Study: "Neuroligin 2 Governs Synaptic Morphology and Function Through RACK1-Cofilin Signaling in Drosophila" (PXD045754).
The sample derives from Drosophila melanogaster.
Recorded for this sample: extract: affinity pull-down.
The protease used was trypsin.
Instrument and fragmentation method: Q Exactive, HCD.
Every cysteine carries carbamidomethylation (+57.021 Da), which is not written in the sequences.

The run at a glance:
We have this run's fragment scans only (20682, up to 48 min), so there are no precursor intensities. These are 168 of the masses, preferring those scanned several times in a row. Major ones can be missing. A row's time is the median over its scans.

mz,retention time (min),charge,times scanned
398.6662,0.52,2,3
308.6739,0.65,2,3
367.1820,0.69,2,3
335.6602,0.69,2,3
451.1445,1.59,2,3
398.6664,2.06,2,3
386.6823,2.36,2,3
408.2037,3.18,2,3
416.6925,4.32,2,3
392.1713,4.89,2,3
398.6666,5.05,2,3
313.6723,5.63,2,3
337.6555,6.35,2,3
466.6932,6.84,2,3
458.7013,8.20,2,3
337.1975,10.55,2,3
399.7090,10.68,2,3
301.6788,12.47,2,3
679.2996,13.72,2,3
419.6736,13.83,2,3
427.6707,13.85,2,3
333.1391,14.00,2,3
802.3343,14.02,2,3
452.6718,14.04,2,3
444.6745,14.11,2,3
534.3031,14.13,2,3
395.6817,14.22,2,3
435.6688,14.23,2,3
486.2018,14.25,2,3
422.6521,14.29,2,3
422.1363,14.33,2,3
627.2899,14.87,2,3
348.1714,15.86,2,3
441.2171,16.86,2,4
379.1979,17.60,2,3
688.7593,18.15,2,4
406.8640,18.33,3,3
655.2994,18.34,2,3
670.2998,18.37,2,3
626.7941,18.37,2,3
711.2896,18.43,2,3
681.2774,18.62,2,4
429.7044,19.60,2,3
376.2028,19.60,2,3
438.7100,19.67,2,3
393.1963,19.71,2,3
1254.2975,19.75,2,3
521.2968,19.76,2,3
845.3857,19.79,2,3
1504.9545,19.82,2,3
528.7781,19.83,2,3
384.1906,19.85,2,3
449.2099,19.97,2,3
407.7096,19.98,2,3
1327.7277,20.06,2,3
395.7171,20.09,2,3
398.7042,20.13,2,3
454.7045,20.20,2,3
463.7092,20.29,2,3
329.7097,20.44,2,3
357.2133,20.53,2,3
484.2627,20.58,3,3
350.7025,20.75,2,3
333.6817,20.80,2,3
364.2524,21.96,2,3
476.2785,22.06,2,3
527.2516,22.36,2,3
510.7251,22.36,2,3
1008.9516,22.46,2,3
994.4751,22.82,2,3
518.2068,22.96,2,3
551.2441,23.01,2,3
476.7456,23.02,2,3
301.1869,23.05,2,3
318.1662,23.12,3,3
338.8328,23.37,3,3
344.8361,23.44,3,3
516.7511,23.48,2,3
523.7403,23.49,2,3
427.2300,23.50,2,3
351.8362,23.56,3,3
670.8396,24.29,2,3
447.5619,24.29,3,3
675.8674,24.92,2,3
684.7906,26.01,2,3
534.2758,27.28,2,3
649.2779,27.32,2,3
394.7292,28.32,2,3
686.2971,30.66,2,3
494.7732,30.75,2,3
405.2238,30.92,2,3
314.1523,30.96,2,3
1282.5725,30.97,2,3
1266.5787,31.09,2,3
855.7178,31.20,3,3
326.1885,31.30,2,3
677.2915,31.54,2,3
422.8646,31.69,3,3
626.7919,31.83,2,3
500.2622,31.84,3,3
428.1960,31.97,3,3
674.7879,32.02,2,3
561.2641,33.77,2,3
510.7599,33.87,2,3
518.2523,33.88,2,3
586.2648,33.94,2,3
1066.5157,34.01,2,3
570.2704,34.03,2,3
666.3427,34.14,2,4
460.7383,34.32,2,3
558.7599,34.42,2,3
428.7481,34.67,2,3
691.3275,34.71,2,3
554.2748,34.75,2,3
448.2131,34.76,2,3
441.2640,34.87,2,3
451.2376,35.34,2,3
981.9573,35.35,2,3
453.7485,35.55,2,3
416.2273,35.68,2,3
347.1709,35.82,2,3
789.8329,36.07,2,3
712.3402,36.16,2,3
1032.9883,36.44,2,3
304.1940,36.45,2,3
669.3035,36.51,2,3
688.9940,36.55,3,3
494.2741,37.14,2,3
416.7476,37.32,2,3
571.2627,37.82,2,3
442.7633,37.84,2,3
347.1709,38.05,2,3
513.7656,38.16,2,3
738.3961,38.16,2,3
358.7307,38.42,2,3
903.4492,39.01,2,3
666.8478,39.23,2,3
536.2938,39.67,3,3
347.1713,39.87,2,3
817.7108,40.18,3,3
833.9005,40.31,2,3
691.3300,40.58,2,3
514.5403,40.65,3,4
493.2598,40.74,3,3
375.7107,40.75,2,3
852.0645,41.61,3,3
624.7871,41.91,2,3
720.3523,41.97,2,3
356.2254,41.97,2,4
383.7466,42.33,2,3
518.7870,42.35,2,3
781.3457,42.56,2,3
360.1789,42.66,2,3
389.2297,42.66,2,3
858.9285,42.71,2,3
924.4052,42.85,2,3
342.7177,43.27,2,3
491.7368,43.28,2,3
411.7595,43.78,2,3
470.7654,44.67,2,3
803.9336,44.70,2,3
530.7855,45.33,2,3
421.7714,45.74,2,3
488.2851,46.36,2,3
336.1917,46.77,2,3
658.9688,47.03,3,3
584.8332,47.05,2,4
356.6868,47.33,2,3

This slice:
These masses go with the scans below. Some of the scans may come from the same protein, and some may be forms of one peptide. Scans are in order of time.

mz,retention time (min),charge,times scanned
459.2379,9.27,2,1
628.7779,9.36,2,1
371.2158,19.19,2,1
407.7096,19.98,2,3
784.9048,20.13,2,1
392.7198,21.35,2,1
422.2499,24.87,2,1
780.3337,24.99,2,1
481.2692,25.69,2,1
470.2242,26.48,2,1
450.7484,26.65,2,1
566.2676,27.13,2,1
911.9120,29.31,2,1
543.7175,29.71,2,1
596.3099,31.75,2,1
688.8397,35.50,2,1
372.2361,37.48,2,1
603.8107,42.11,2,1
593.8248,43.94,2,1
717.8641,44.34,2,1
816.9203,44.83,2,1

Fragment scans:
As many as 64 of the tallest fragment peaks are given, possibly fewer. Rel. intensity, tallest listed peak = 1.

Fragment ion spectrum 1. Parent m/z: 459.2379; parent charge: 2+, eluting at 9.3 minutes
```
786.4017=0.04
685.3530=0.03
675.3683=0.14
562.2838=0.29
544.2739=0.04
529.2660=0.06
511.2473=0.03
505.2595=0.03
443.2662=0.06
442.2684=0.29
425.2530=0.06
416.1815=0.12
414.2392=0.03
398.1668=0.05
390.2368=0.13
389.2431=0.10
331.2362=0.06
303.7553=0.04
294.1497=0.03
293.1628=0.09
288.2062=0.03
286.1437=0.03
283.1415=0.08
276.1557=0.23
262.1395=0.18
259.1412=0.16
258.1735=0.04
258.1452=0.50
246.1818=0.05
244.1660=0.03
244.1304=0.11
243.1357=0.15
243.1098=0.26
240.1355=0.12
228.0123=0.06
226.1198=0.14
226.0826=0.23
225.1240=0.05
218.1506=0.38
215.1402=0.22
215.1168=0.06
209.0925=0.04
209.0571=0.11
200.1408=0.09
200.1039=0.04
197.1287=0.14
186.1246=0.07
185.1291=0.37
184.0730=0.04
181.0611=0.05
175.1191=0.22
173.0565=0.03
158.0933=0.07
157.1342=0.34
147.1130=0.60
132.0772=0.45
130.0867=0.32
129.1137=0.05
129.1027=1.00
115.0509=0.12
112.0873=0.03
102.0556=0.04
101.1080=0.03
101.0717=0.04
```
Suggested sequence: NQIGDKDK
Estimated probability: 0.99
Ion assignments: 129.1027 y1-18, 147.1130 y1, 130.0867 y1-17, 562.2838 y5, 243.1098 b2, 226.0826 b2-17, 262.1395 y2, 675.3683 y6, 390.2368 y3, 416.1815 int. GDKD, 244.1304 y2-18, 215.1168 a2, 101.0717 immonium Q, 544.2739 y5-18, 786.4017 y7-17, 505.2595 y4, 101.1080 immonium K

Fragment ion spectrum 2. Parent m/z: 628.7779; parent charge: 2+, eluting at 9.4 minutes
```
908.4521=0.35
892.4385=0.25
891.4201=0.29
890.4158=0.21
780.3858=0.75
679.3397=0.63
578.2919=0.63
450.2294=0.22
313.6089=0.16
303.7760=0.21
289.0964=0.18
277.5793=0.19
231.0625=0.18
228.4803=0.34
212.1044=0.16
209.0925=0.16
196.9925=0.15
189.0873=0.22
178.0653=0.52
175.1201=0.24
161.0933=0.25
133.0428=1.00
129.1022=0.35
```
Suggested sequence: TSCQTTGASSTR
Estimated probability: 0.99
Ion assignments: 133.0428 immonium C(cam), 780.3858 y8, 679.3397 y7, 578.2919 y6, 908.4521 y9, 891.4201 y9-17, 161.0933 a2, 175.1201 y1, 189.0873 b2, 450.2294 y4, 289.0964 int. CQ

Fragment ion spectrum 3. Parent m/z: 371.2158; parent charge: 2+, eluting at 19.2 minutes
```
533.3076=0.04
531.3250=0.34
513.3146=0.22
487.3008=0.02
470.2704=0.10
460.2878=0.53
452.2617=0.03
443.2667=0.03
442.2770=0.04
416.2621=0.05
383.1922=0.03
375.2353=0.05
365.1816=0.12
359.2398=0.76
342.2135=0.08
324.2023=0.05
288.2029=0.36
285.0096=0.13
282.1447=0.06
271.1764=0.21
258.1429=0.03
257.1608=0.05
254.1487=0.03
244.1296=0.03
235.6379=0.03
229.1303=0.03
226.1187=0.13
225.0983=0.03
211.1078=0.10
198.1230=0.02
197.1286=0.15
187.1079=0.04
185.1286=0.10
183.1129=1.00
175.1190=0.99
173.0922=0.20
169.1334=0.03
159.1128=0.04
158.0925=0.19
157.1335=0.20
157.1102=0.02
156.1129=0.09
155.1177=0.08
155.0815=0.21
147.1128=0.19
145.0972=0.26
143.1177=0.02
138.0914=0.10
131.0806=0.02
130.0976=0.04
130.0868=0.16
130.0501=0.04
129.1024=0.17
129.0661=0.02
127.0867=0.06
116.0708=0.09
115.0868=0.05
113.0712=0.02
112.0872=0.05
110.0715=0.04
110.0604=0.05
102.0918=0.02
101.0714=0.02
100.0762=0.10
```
Suggested sequence: PLGDALR
Estimated probability: 0.50
Ion assignments: 175.1190 y1, 359.2398 y3, 288.2029 y2, 271.1764 y2-17, 158.0925 y1-17, 365.1816 b4-18, 342.2135 y3-17, 112.0872 immonium R-17, 383.1922 b4, 157.1102 y1-18

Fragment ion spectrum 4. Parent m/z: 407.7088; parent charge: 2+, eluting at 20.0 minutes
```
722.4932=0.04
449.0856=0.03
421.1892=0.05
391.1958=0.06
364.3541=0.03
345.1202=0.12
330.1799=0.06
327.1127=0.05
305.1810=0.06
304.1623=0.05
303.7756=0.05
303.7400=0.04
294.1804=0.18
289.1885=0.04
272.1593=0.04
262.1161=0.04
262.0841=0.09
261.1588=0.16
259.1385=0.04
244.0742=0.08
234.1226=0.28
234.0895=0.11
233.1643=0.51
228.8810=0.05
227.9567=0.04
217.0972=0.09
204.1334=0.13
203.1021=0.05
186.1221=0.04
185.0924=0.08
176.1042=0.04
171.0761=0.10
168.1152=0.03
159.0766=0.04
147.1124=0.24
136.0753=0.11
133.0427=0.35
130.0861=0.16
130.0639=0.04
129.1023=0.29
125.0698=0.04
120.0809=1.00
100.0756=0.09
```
Suggested sequence: unknown

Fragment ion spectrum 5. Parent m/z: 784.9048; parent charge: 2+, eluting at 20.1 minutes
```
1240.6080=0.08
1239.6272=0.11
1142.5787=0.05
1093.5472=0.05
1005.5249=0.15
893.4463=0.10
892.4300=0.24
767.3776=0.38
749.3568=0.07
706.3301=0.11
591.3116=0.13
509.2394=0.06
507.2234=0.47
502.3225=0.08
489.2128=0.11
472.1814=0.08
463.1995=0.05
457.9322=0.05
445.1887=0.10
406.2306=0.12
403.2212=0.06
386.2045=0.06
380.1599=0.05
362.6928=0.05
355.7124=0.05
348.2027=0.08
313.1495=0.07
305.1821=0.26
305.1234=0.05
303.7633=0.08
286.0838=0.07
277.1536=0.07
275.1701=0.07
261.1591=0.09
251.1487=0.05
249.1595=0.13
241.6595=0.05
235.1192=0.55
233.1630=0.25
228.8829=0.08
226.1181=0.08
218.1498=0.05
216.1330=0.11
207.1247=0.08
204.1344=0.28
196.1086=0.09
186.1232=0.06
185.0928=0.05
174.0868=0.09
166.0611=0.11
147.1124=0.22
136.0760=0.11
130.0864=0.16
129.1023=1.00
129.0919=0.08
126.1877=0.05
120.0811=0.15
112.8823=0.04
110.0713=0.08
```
Suggested sequence: NSKPHISVDTSQGAK
Estimated probability: 0.99
Ion assignments: 129.1023 y1-18, 892.4300 y9, 147.1124 y1, 130.0864 y1-17, 1005.5249 y10, 591.3116 y6, 1239.6272 y12, 706.3301 y7, 174.0868 a2, 348.2027 int. PHI, 110.0713 immonium H, 313.1495 b3-17, 275.1701 y3, 386.2045 y4-17, 218.1498 y2, 1142.5787 y11

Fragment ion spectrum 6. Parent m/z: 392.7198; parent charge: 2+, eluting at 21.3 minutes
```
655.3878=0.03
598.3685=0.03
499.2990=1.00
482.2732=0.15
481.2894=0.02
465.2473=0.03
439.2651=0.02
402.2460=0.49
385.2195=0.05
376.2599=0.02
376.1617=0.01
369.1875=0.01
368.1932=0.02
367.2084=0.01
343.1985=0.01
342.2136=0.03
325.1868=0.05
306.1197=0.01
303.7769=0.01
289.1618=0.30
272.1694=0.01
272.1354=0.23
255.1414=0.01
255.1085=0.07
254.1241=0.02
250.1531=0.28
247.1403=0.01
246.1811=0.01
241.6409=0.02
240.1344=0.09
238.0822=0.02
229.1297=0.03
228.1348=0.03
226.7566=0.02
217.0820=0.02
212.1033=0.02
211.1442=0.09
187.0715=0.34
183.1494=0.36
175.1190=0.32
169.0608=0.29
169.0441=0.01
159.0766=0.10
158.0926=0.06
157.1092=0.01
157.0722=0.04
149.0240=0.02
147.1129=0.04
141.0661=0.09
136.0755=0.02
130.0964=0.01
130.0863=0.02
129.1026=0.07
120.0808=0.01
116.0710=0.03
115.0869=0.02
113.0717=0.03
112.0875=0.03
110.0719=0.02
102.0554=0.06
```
Suggested sequence: EGVPINR
Estimated probability: 0.99
Ion assignments: 499.2990 y4, 402.2460 y3, 183.1494 int. PI-28, 187.0715 b2, 175.1190 y1, 289.1618 y2, 169.0608 b2-18, 250.1531 y4^2, 272.1354 y2-17, 482.2732 y4-17, 159.0766 a2, 211.1442 int. PI, 102.0554 a1, 158.0926 y1-17, 325.1868 int. PIN, 385.2195 y3-17, 112.0875 immonium R-17, 655.3878 y6, 598.3685 y5, 228.1348 int. IN, 481.2894 y4-18, 241.6409 y4-17^2, 157.1092 y1-18

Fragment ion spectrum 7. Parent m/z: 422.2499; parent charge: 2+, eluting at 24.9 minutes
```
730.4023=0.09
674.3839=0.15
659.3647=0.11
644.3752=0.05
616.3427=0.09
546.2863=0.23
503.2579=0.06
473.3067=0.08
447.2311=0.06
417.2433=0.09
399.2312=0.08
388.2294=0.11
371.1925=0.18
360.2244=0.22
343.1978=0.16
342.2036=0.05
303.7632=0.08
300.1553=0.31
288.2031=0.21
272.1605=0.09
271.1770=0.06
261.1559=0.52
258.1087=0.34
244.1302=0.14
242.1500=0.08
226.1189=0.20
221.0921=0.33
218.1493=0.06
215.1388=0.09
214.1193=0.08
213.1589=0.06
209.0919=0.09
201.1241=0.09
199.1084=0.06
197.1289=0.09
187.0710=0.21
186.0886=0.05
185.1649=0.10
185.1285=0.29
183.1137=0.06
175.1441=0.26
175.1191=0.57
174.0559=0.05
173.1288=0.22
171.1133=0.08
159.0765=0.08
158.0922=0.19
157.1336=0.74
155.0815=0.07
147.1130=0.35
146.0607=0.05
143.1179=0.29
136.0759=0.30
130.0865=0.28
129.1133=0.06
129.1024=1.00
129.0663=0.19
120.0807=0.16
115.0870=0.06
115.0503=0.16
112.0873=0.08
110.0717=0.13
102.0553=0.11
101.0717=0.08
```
Suggested sequence: LAGEIVNK
Estimated probability: 0.99
Ion assignments: 129.1024 y1-18, 157.1336 a2, 261.1559 y2, 147.1130 y1, 258.1087 int. AGE, 300.1553 int. GEI, 185.1285 b2, 130.0865 y1-17, 360.2244 y3, 371.1925 b4, 343.1978 y3-17, 244.1302 y2-17, 102.0553 immonium E, 730.4023 y7, 473.3067 y4, 242.1500 b3, 342.2036 int. EIV

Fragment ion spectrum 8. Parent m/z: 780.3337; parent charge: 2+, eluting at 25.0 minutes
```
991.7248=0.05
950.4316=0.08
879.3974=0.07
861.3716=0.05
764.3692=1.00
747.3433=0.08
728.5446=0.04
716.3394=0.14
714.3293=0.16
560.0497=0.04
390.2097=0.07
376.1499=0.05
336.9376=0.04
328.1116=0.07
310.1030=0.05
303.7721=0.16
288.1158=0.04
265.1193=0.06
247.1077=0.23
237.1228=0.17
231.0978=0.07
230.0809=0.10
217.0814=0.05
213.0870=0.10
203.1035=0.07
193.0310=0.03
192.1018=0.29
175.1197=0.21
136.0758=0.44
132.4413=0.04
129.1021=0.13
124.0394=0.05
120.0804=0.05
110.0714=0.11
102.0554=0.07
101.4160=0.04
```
Suggested sequence: YTETDADPYNSQR
Estimated probability: 0.98
Ion assignments: 764.3692 y6, 136.0758 immonium Y, 247.1077 b2-18, 175.1197 y1, 237.1228 a2, 213.0870 int. DP, 747.3433 y6-17, 950.4316 y8, 102.0554 immonium E, 231.0978 int. TE, 879.3974 y7, 203.1035 int. TE-28, 390.2097 y3, 265.1193 b2, 376.1499 b3-18, 217.0814 int. TD

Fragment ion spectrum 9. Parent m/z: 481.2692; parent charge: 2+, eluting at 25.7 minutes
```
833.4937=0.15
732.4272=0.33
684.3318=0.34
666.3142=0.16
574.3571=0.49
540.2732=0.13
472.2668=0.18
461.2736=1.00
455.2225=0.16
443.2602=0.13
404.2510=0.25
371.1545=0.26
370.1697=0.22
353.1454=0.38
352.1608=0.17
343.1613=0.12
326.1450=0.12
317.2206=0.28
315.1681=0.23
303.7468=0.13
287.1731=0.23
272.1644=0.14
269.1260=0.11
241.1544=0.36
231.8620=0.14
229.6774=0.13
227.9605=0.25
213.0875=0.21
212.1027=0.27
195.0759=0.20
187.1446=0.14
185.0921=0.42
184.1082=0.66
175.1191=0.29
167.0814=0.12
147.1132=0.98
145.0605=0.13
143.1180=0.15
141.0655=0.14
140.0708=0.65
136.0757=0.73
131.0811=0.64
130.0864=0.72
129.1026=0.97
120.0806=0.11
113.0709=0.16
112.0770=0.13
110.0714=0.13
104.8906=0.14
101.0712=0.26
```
Suggested sequence: QTGTLGSGIK
Estimated probability: 0.98
Ion assignments: 461.2736 y5, 147.1132 y1, 129.1026 y1-18, 130.0864 y1-17, 574.3571 y6, 684.3318 b8-18, 732.4272 y8, 317.2206 y3, 212.1027 b2-18, 101.0712 a1, 371.1545 b4-17, 404.2510 y4, 315.1681 int. LGSG, 370.1697 b4-18, 213.0875 b2-17, 472.2668 parent-18^2, 145.0605 int. GS, 443.2602 y5-18, 269.1260 b3-18

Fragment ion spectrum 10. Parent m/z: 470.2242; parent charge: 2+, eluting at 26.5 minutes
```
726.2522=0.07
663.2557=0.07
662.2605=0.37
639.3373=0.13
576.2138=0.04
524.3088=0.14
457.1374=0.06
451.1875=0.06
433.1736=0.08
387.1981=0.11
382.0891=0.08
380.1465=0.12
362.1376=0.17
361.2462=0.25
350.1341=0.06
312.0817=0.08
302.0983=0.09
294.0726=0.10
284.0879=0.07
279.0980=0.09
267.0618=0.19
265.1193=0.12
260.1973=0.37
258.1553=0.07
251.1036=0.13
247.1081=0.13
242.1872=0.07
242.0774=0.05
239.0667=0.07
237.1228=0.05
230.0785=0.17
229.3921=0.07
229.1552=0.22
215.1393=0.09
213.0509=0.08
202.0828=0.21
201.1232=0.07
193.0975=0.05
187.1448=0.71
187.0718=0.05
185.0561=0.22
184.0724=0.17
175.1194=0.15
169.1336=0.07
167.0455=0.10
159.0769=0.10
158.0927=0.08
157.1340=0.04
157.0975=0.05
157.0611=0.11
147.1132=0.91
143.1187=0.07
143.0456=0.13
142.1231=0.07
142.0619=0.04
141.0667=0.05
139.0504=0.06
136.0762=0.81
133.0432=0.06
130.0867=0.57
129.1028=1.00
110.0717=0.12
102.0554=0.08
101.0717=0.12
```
Suggested sequence: NDADYTLK
Estimated probability: 0.99
Ion assignments: 129.1028 y1-18, 147.1132 y1, 136.0762 immonium Y, 130.0867 y1-17, 260.1973 y2, 361.2462 y3, 202.0828 a2, 362.1376 int. DYT-18, 230.0785 b2, 524.3088 y4, 639.3373 y5, 380.1465 int. DYT, 302.0983 int. DAD, 213.0509 b2-17, 242.1872 y2-18, 284.0879 b3-17, 350.1341 int. ADY, 451.1875 int. ADYT

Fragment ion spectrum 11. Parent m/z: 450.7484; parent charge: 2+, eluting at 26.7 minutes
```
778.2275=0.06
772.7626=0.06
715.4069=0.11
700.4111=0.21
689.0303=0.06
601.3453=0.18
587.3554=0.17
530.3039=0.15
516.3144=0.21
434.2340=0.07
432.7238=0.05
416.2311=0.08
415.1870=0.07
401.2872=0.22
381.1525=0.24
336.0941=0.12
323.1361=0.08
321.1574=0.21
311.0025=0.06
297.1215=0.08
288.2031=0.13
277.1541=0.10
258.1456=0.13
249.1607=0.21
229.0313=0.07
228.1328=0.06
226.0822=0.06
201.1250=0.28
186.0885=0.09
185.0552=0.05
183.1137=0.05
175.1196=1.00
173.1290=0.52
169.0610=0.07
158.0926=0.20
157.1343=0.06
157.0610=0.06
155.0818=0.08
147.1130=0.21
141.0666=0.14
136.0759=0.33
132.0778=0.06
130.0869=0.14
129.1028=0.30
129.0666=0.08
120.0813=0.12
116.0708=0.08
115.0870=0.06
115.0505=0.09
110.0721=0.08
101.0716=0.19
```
Suggested sequence: ANQADIIR
Estimated probability: 0.99
Ion assignments: 175.1196 y1, 401.2872 y3, 516.3144 y4, 158.0926 a2, 101.0716 immonium Q, 587.3554 y5, 288.2031 y2, 715.4069 y6, 186.0885 b2, 297.1215 b3-17, 169.0610 b2-17

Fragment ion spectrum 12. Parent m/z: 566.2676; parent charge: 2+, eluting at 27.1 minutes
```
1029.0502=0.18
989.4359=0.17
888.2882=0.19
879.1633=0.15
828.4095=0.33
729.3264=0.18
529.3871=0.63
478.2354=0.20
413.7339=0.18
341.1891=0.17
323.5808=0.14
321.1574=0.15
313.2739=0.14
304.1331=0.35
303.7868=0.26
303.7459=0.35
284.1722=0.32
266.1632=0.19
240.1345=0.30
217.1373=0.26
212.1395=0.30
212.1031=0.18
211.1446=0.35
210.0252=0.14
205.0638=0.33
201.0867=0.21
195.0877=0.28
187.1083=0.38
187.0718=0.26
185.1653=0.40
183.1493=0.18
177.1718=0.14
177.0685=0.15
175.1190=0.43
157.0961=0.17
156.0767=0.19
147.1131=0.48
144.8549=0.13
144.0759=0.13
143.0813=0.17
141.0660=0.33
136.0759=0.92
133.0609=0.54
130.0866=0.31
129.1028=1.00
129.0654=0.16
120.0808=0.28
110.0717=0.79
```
Suggested sequence: M[Oxidation]GVVECVGHK
Estimated probability: 0.99
Ion assignments: 129.1028 y1-18, 110.0717 immonium H, 147.1131 y1, 304.1331 b3, 205.0638 b2, 828.4095 y7, 141.0660 b2-64, 284.1722 y2, 130.0866 y1-17, 240.1345 b3-64, 266.1632 y2-18, 729.3264 y6, 341.1891 y3, 177.0685 a2

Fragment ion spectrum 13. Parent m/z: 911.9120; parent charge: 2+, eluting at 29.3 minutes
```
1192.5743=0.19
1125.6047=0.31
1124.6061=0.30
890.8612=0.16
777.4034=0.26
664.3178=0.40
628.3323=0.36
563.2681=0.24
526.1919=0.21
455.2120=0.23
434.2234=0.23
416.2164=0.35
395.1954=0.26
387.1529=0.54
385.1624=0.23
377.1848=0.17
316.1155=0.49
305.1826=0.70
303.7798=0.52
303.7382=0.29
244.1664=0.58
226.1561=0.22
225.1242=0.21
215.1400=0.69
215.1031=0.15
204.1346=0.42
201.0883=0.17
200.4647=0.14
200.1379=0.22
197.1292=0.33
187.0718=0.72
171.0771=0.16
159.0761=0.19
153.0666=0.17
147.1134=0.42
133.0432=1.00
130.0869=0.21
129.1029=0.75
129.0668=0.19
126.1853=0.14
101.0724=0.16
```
Suggested sequence: EICTQGDNQLTEETGK
Estimated probability: 0.90
Ion assignments: 133.0432 immonium C(cam), 129.1029 y1-18, 305.1826 y3, 215.1400 a2, 147.1134 y1, 204.1346 y2, 664.3178 y6, 416.2164 y4-18, 777.4034 y7, 563.2681 y5, 434.2234 y4, 130.0869 y1-17, 225.1242 b2-18, 101.0724 immonium Q

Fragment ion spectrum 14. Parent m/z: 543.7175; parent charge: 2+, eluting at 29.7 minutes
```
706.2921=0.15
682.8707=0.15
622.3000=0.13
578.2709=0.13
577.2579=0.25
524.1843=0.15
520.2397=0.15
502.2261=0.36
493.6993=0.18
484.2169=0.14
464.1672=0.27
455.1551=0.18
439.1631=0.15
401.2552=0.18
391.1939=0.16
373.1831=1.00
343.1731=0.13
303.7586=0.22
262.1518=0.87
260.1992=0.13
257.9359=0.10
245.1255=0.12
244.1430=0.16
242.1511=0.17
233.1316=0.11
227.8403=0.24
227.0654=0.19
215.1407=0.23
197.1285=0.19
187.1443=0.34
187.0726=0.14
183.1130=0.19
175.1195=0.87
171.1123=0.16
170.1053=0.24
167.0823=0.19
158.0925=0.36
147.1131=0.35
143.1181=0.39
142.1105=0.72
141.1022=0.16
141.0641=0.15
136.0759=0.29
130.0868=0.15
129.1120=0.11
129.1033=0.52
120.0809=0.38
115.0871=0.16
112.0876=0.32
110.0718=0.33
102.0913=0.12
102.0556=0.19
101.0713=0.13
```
Suggested sequence: no peptide assigned

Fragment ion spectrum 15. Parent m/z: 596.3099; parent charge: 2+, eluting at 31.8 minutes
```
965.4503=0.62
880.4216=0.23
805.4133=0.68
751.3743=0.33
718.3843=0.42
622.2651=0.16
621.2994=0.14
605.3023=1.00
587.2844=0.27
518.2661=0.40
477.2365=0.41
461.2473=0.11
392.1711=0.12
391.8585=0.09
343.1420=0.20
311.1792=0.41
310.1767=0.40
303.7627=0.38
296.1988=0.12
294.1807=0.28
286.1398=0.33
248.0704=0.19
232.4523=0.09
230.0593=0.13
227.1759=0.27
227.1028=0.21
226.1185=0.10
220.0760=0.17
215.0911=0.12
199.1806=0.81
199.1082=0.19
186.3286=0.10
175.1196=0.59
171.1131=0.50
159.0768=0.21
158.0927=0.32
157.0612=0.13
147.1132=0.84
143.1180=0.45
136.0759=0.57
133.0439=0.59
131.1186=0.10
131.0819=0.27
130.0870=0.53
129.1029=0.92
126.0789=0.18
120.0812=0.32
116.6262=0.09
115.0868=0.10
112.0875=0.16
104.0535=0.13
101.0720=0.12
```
Suggested sequence: LLCSISGGQTR
Estimated probability: 0.99
Ion assignments: 605.3023 y6, 199.1806 a2, 805.4133 y8, 965.4503 y9, 175.1196 y1, 133.0439 immonium C(cam), 718.3843 y7, 518.2661 y5, 158.0927 y1-17, 587.2844 y6-18, 227.1759 b2, 112.0875 immonium R-17, 101.0720 immonium Q, 461.2473 y4

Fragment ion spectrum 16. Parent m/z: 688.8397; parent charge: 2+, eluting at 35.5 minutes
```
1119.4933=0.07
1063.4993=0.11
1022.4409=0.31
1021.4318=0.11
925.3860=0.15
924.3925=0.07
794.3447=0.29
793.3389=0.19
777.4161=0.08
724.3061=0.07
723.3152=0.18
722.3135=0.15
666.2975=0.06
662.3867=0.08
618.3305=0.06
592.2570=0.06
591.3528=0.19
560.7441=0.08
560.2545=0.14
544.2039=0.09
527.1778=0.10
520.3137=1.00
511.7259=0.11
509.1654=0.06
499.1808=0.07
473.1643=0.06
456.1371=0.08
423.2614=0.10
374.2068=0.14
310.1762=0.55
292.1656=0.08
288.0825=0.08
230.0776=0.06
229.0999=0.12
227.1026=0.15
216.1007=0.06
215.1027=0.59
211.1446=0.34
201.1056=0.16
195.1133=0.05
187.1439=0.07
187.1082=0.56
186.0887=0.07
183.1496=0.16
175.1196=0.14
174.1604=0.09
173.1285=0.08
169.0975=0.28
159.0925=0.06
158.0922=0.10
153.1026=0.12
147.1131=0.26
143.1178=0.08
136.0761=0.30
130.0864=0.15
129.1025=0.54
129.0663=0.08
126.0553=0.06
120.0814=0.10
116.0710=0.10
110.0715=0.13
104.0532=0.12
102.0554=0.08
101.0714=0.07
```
Suggested sequence: VDVNGDN[Deamidated]AAPLYK
Estimated probability: 0.70
Other possibilities: VDVN[Deamidated]GDNAAPLYK (confidence 0.25)
Localization is not certain.
Ion assignments for the leading candidate: 520.3137 y4, 215.1027 b2, 187.1082 a2, 310.1762 y2, 129.1025 y1-18, 136.0761 immonium Y, 147.1131 y1, 591.3528 y5, 130.0864 y1-17, 374.2068 int. PLY, 1063.4993 y10, 423.2614 y3, 288.0825 int. GDN[Deamidated], 292.1656 y2-18, 662.3867 y6, 777.4161 y7

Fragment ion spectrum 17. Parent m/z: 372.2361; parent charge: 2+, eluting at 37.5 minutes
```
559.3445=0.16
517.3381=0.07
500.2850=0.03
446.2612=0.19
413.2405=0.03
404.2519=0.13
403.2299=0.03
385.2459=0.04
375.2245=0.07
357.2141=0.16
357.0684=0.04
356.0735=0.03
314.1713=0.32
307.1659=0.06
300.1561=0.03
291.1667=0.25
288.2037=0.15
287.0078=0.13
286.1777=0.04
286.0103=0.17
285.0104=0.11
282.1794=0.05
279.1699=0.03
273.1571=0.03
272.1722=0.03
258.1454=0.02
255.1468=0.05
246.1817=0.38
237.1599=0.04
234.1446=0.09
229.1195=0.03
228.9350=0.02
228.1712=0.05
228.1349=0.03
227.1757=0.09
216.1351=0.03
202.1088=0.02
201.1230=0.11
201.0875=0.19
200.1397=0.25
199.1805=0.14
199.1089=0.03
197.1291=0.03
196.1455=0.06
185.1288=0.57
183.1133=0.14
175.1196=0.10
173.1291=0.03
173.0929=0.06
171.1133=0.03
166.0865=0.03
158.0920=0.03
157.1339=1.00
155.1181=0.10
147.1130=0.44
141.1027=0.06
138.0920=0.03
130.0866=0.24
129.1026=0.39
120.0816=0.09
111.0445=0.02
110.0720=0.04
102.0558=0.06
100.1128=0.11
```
Suggested sequence: ALLAEVK
Estimated probability: 0.99
Ion assignments: 157.1339 a2, 185.1288 b2, 147.1130 y1, 129.1026 y1-18, 246.1817 y2, 314.1713 int. LAE, 130.0866 y1-17, 446.2612 y4, 201.0875 int. AE, 559.3445 y5, 357.2141 y3-18, 199.1805 int. LL-28, 201.1230 int. EV-28, 227.1757 int. LL, 375.2245 y3, 173.0929 int. AE-28, 102.0558 immonium E, 228.1712 y2-18, 300.1561 int. AEV, 229.1195 int. EV, 413.2405 int. LAEV

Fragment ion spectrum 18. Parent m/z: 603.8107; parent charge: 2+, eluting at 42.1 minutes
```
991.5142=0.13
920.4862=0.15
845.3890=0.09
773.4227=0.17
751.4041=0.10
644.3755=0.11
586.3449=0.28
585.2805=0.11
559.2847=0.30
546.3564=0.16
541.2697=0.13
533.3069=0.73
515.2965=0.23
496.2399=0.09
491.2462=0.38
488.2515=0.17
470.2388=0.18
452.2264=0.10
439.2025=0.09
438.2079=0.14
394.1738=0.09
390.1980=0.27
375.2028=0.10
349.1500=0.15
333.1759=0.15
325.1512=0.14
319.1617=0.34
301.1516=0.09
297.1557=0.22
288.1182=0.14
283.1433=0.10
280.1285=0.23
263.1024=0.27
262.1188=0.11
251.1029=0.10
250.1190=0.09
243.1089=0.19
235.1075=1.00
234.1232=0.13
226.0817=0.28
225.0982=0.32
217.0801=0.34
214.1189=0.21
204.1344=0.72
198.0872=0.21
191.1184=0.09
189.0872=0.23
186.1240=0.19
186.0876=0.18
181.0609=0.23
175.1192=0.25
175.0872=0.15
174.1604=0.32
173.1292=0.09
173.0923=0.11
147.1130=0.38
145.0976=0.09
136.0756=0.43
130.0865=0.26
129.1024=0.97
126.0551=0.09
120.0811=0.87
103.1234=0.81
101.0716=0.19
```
Suggested sequence: QNVNFLTADGK
Estimated probability: 0.99
Ion assignments: 129.1024 y1-18, 120.0811 immonium F, 204.1344 y2, 491.2462 y5, 147.1130 y1, 319.1617 y3, 225.0982 b2-18, 226.0817 b2-17, 390.1980 y4, 130.0865 y1-17, 243.1089 b2, 101.0716 a1, 186.1240 y2-18, 288.1182 int. TAD, 438.2079 b4-18, 325.1512 b3-17, 585.2805 b5-18, 375.2028 int. NFL, 751.4041 y7, 301.1516 y3-18

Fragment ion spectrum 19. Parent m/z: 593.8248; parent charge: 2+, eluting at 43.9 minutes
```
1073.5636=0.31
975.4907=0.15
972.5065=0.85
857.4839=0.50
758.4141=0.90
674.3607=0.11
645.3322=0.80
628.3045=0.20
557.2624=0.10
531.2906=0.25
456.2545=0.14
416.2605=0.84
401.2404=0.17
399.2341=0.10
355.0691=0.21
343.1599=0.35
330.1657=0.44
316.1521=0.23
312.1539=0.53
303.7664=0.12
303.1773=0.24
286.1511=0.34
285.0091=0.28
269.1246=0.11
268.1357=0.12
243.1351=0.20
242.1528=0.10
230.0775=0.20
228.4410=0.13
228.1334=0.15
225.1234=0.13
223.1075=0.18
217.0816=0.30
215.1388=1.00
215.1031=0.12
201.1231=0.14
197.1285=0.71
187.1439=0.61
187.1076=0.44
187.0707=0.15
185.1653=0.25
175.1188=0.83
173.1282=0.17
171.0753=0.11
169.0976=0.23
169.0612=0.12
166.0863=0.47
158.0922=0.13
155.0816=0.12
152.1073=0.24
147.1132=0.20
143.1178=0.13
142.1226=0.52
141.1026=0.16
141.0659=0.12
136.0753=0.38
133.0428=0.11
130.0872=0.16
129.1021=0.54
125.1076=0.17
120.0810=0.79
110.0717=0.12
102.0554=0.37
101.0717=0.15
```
Suggested sequence: LTDVINDIQR
Estimated probability: 0.99
Ion assignments: 215.1388 b2, 758.4141 y6, 972.5065 y8, 416.2605 y3, 175.1188 y1, 645.3322 y5, 197.1285 b2-18, 187.1439 a2, 312.1539 b3-18, 857.4839 y7, 330.1657 b3, 187.1076 int. DV-28, 343.1599 int. IND, 286.1511 y2-17, 1073.5636 y9, 217.0816 int. TD, 531.2906 y4, 303.1773 y2, 316.1521 int. TDV, 230.0775 int. ND, 628.3045 y5-17, 101.0717 immonium Q, 228.1334 int. IN, 158.0922 y1-17, 215.1031 int. DV, 399.2341 y3-17

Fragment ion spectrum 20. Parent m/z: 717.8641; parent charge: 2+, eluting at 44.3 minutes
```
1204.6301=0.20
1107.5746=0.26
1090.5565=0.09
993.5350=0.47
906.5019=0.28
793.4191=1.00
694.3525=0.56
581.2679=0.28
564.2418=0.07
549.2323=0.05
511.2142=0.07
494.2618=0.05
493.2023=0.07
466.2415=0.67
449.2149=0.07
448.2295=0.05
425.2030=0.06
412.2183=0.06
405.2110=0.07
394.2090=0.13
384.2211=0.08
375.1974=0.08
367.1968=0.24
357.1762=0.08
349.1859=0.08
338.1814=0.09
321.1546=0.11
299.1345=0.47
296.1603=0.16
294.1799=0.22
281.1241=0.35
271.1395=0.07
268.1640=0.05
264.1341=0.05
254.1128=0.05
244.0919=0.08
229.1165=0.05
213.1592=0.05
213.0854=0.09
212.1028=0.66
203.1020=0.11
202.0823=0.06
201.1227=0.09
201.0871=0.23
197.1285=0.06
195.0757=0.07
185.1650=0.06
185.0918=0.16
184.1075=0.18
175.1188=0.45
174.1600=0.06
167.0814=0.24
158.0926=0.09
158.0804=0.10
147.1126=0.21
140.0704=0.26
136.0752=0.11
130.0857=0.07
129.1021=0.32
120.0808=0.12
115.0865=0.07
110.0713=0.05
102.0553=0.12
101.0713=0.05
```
Suggested sequence: ETPNSIVLDQYR
Estimated probability: 0.99
Ion assignments: 793.4191 y6, 466.2415 y3, 212.1028 int. PN, 694.3525 y5, 299.1345 int. PNS, 993.5350 y8, 175.1188 y1, 281.1241 int. PNS-18, 581.2679 y4, 906.5019 y7, 1107.5746 y9, 1204.6301 y10, 184.1075 int. PN-28, 102.0553 a1, 136.0752 immonium Y, 203.1020 a2, 321.1546 y2-17, 213.0854 b2-18, 201.1227 int. SI, 158.0926 y1-17, 338.1814 y2, 1090.5565 y9-17, 357.1762 int. LDQ, 244.0919 int. DQ, 449.2149 y3-17, 511.2142 b5-18, 564.2418 y4-17, 202.0823 int. NS, 412.2183 int. PNSI, 185.1650 int. IV-28, 101.0713 immonium Q, 213.1592 int. IV, 229.1165 int. LD, 448.2295 y3-18

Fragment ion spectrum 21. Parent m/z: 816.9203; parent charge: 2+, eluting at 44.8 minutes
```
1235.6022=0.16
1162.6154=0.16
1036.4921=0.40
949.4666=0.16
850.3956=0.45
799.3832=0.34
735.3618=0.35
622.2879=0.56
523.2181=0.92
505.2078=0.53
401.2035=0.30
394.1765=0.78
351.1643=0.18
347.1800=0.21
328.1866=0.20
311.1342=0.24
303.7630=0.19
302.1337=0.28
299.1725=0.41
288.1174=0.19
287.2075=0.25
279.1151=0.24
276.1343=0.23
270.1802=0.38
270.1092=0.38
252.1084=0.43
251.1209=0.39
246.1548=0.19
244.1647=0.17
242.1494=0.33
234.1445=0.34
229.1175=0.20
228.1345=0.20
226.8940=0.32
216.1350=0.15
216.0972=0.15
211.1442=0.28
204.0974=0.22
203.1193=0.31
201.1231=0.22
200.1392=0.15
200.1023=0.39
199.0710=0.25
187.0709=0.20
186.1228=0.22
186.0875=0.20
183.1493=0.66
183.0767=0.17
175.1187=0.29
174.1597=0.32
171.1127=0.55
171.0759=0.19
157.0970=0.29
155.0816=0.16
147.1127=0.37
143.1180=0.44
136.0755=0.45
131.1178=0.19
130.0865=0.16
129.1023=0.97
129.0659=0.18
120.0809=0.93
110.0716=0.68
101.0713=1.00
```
Suggested sequence: VGLQAQSVDLVECSK
Estimated probability: 0.99
Ion assignments: 101.0713 immonium Q, 129.1023 a2, 523.2181 y4, 394.1765 y3, 622.2879 y5, 505.2078 y4-18, 850.3956 y7, 299.1725 int. GLQ, 1036.4921 y9, 270.1802 b3, 147.1127 y1, 735.3618 y6, 234.1445 y2, 157.0970 b2, 302.1337 int. SVD, 328.1866 int. VDL, 1235.6022 y11, 130.0865 y1-17, 949.4666 y8, 216.1350 y2-18

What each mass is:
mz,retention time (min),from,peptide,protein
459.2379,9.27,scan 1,NQIGDKDK,Hsc70-3
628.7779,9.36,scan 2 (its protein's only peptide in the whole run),TSCQTTGASSTR,Crossveinless (Q9W494) (rests on one peptide)
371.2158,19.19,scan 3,PLGDALR (uncertain),-
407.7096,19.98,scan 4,unknown,-
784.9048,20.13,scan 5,NSKPHISVDTSQGAK,Hsc70-3
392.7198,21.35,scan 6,EGVPINR,Glutathione peroxidase (Q86NS7)
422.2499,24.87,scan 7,LAGEIVNK,LD30448p (Q5U0Z2)
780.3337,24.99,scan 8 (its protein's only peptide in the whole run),YTETDADPYNSQR,Fad2-RA (rests on one peptide)
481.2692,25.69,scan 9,QTGTLGSGIK,Glutathione peroxidase (Q86NS7)
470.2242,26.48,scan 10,NDADYTLK,LD30448p (Q5U0Z2)
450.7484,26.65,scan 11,ANQADIIR,Ank
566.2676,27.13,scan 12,M[Oxidation]GVVECVGHK,LD30448p (Q5U0Z2)
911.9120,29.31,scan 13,EICTQGDNQLTEETGK,LD30448p (Q5U0Z2)
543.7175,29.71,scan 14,unknown,-
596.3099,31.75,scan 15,LLCSISGGQTR,Ank
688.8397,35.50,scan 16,VDVNGDN[Deamidated]AAPLYK (site uncertain),Glutathione peroxidase (Q86NS7)
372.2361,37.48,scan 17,ALLAEVK,LD30448p (Q5U0Z2)
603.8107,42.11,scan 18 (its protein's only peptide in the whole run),QNVNFLTADGK,ERp44 (rests on one peptide)
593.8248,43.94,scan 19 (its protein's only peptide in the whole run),LTDVINDIQR,"Enoyl-CoA hydratase domain-containing protein 3, mitochondrial (Q7K1C3) (rests on one peptide)"
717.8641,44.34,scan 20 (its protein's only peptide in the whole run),ETPNSIVLDQYR,Cbs (rests on one peptide)
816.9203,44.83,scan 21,VGLQAQSVDLVECSK,Ank

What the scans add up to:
- Scans 1 and 5: 2 peptides of Endoplasmic reticulum chaperone BiP (Hsc70-3, P29844). These scans cover residues 124-138 and 574-581 of its 656 residues.
- Scans 6, 9 and 16: 3 peptides of Glutathione peroxidase (CG12013, Q86NS7). These scans cover residues 176-188, 194-203 and 214-220 of its 238 residues.
- Scans 7, 10, 12, 13 and 17: 5 peptides of LD30448p (CG10576, Q5U0Z2). These scans cover residues 23-30, 47-62, 94-101, 263-269 and 290-299 of its 391 residues.
- Scans 11, 15 and 21: 3 peptides of Ankyrin (Ank, Q24241). These scans cover residues 475-482, 1116-1130 and 1186-1196 of its 1549 residues.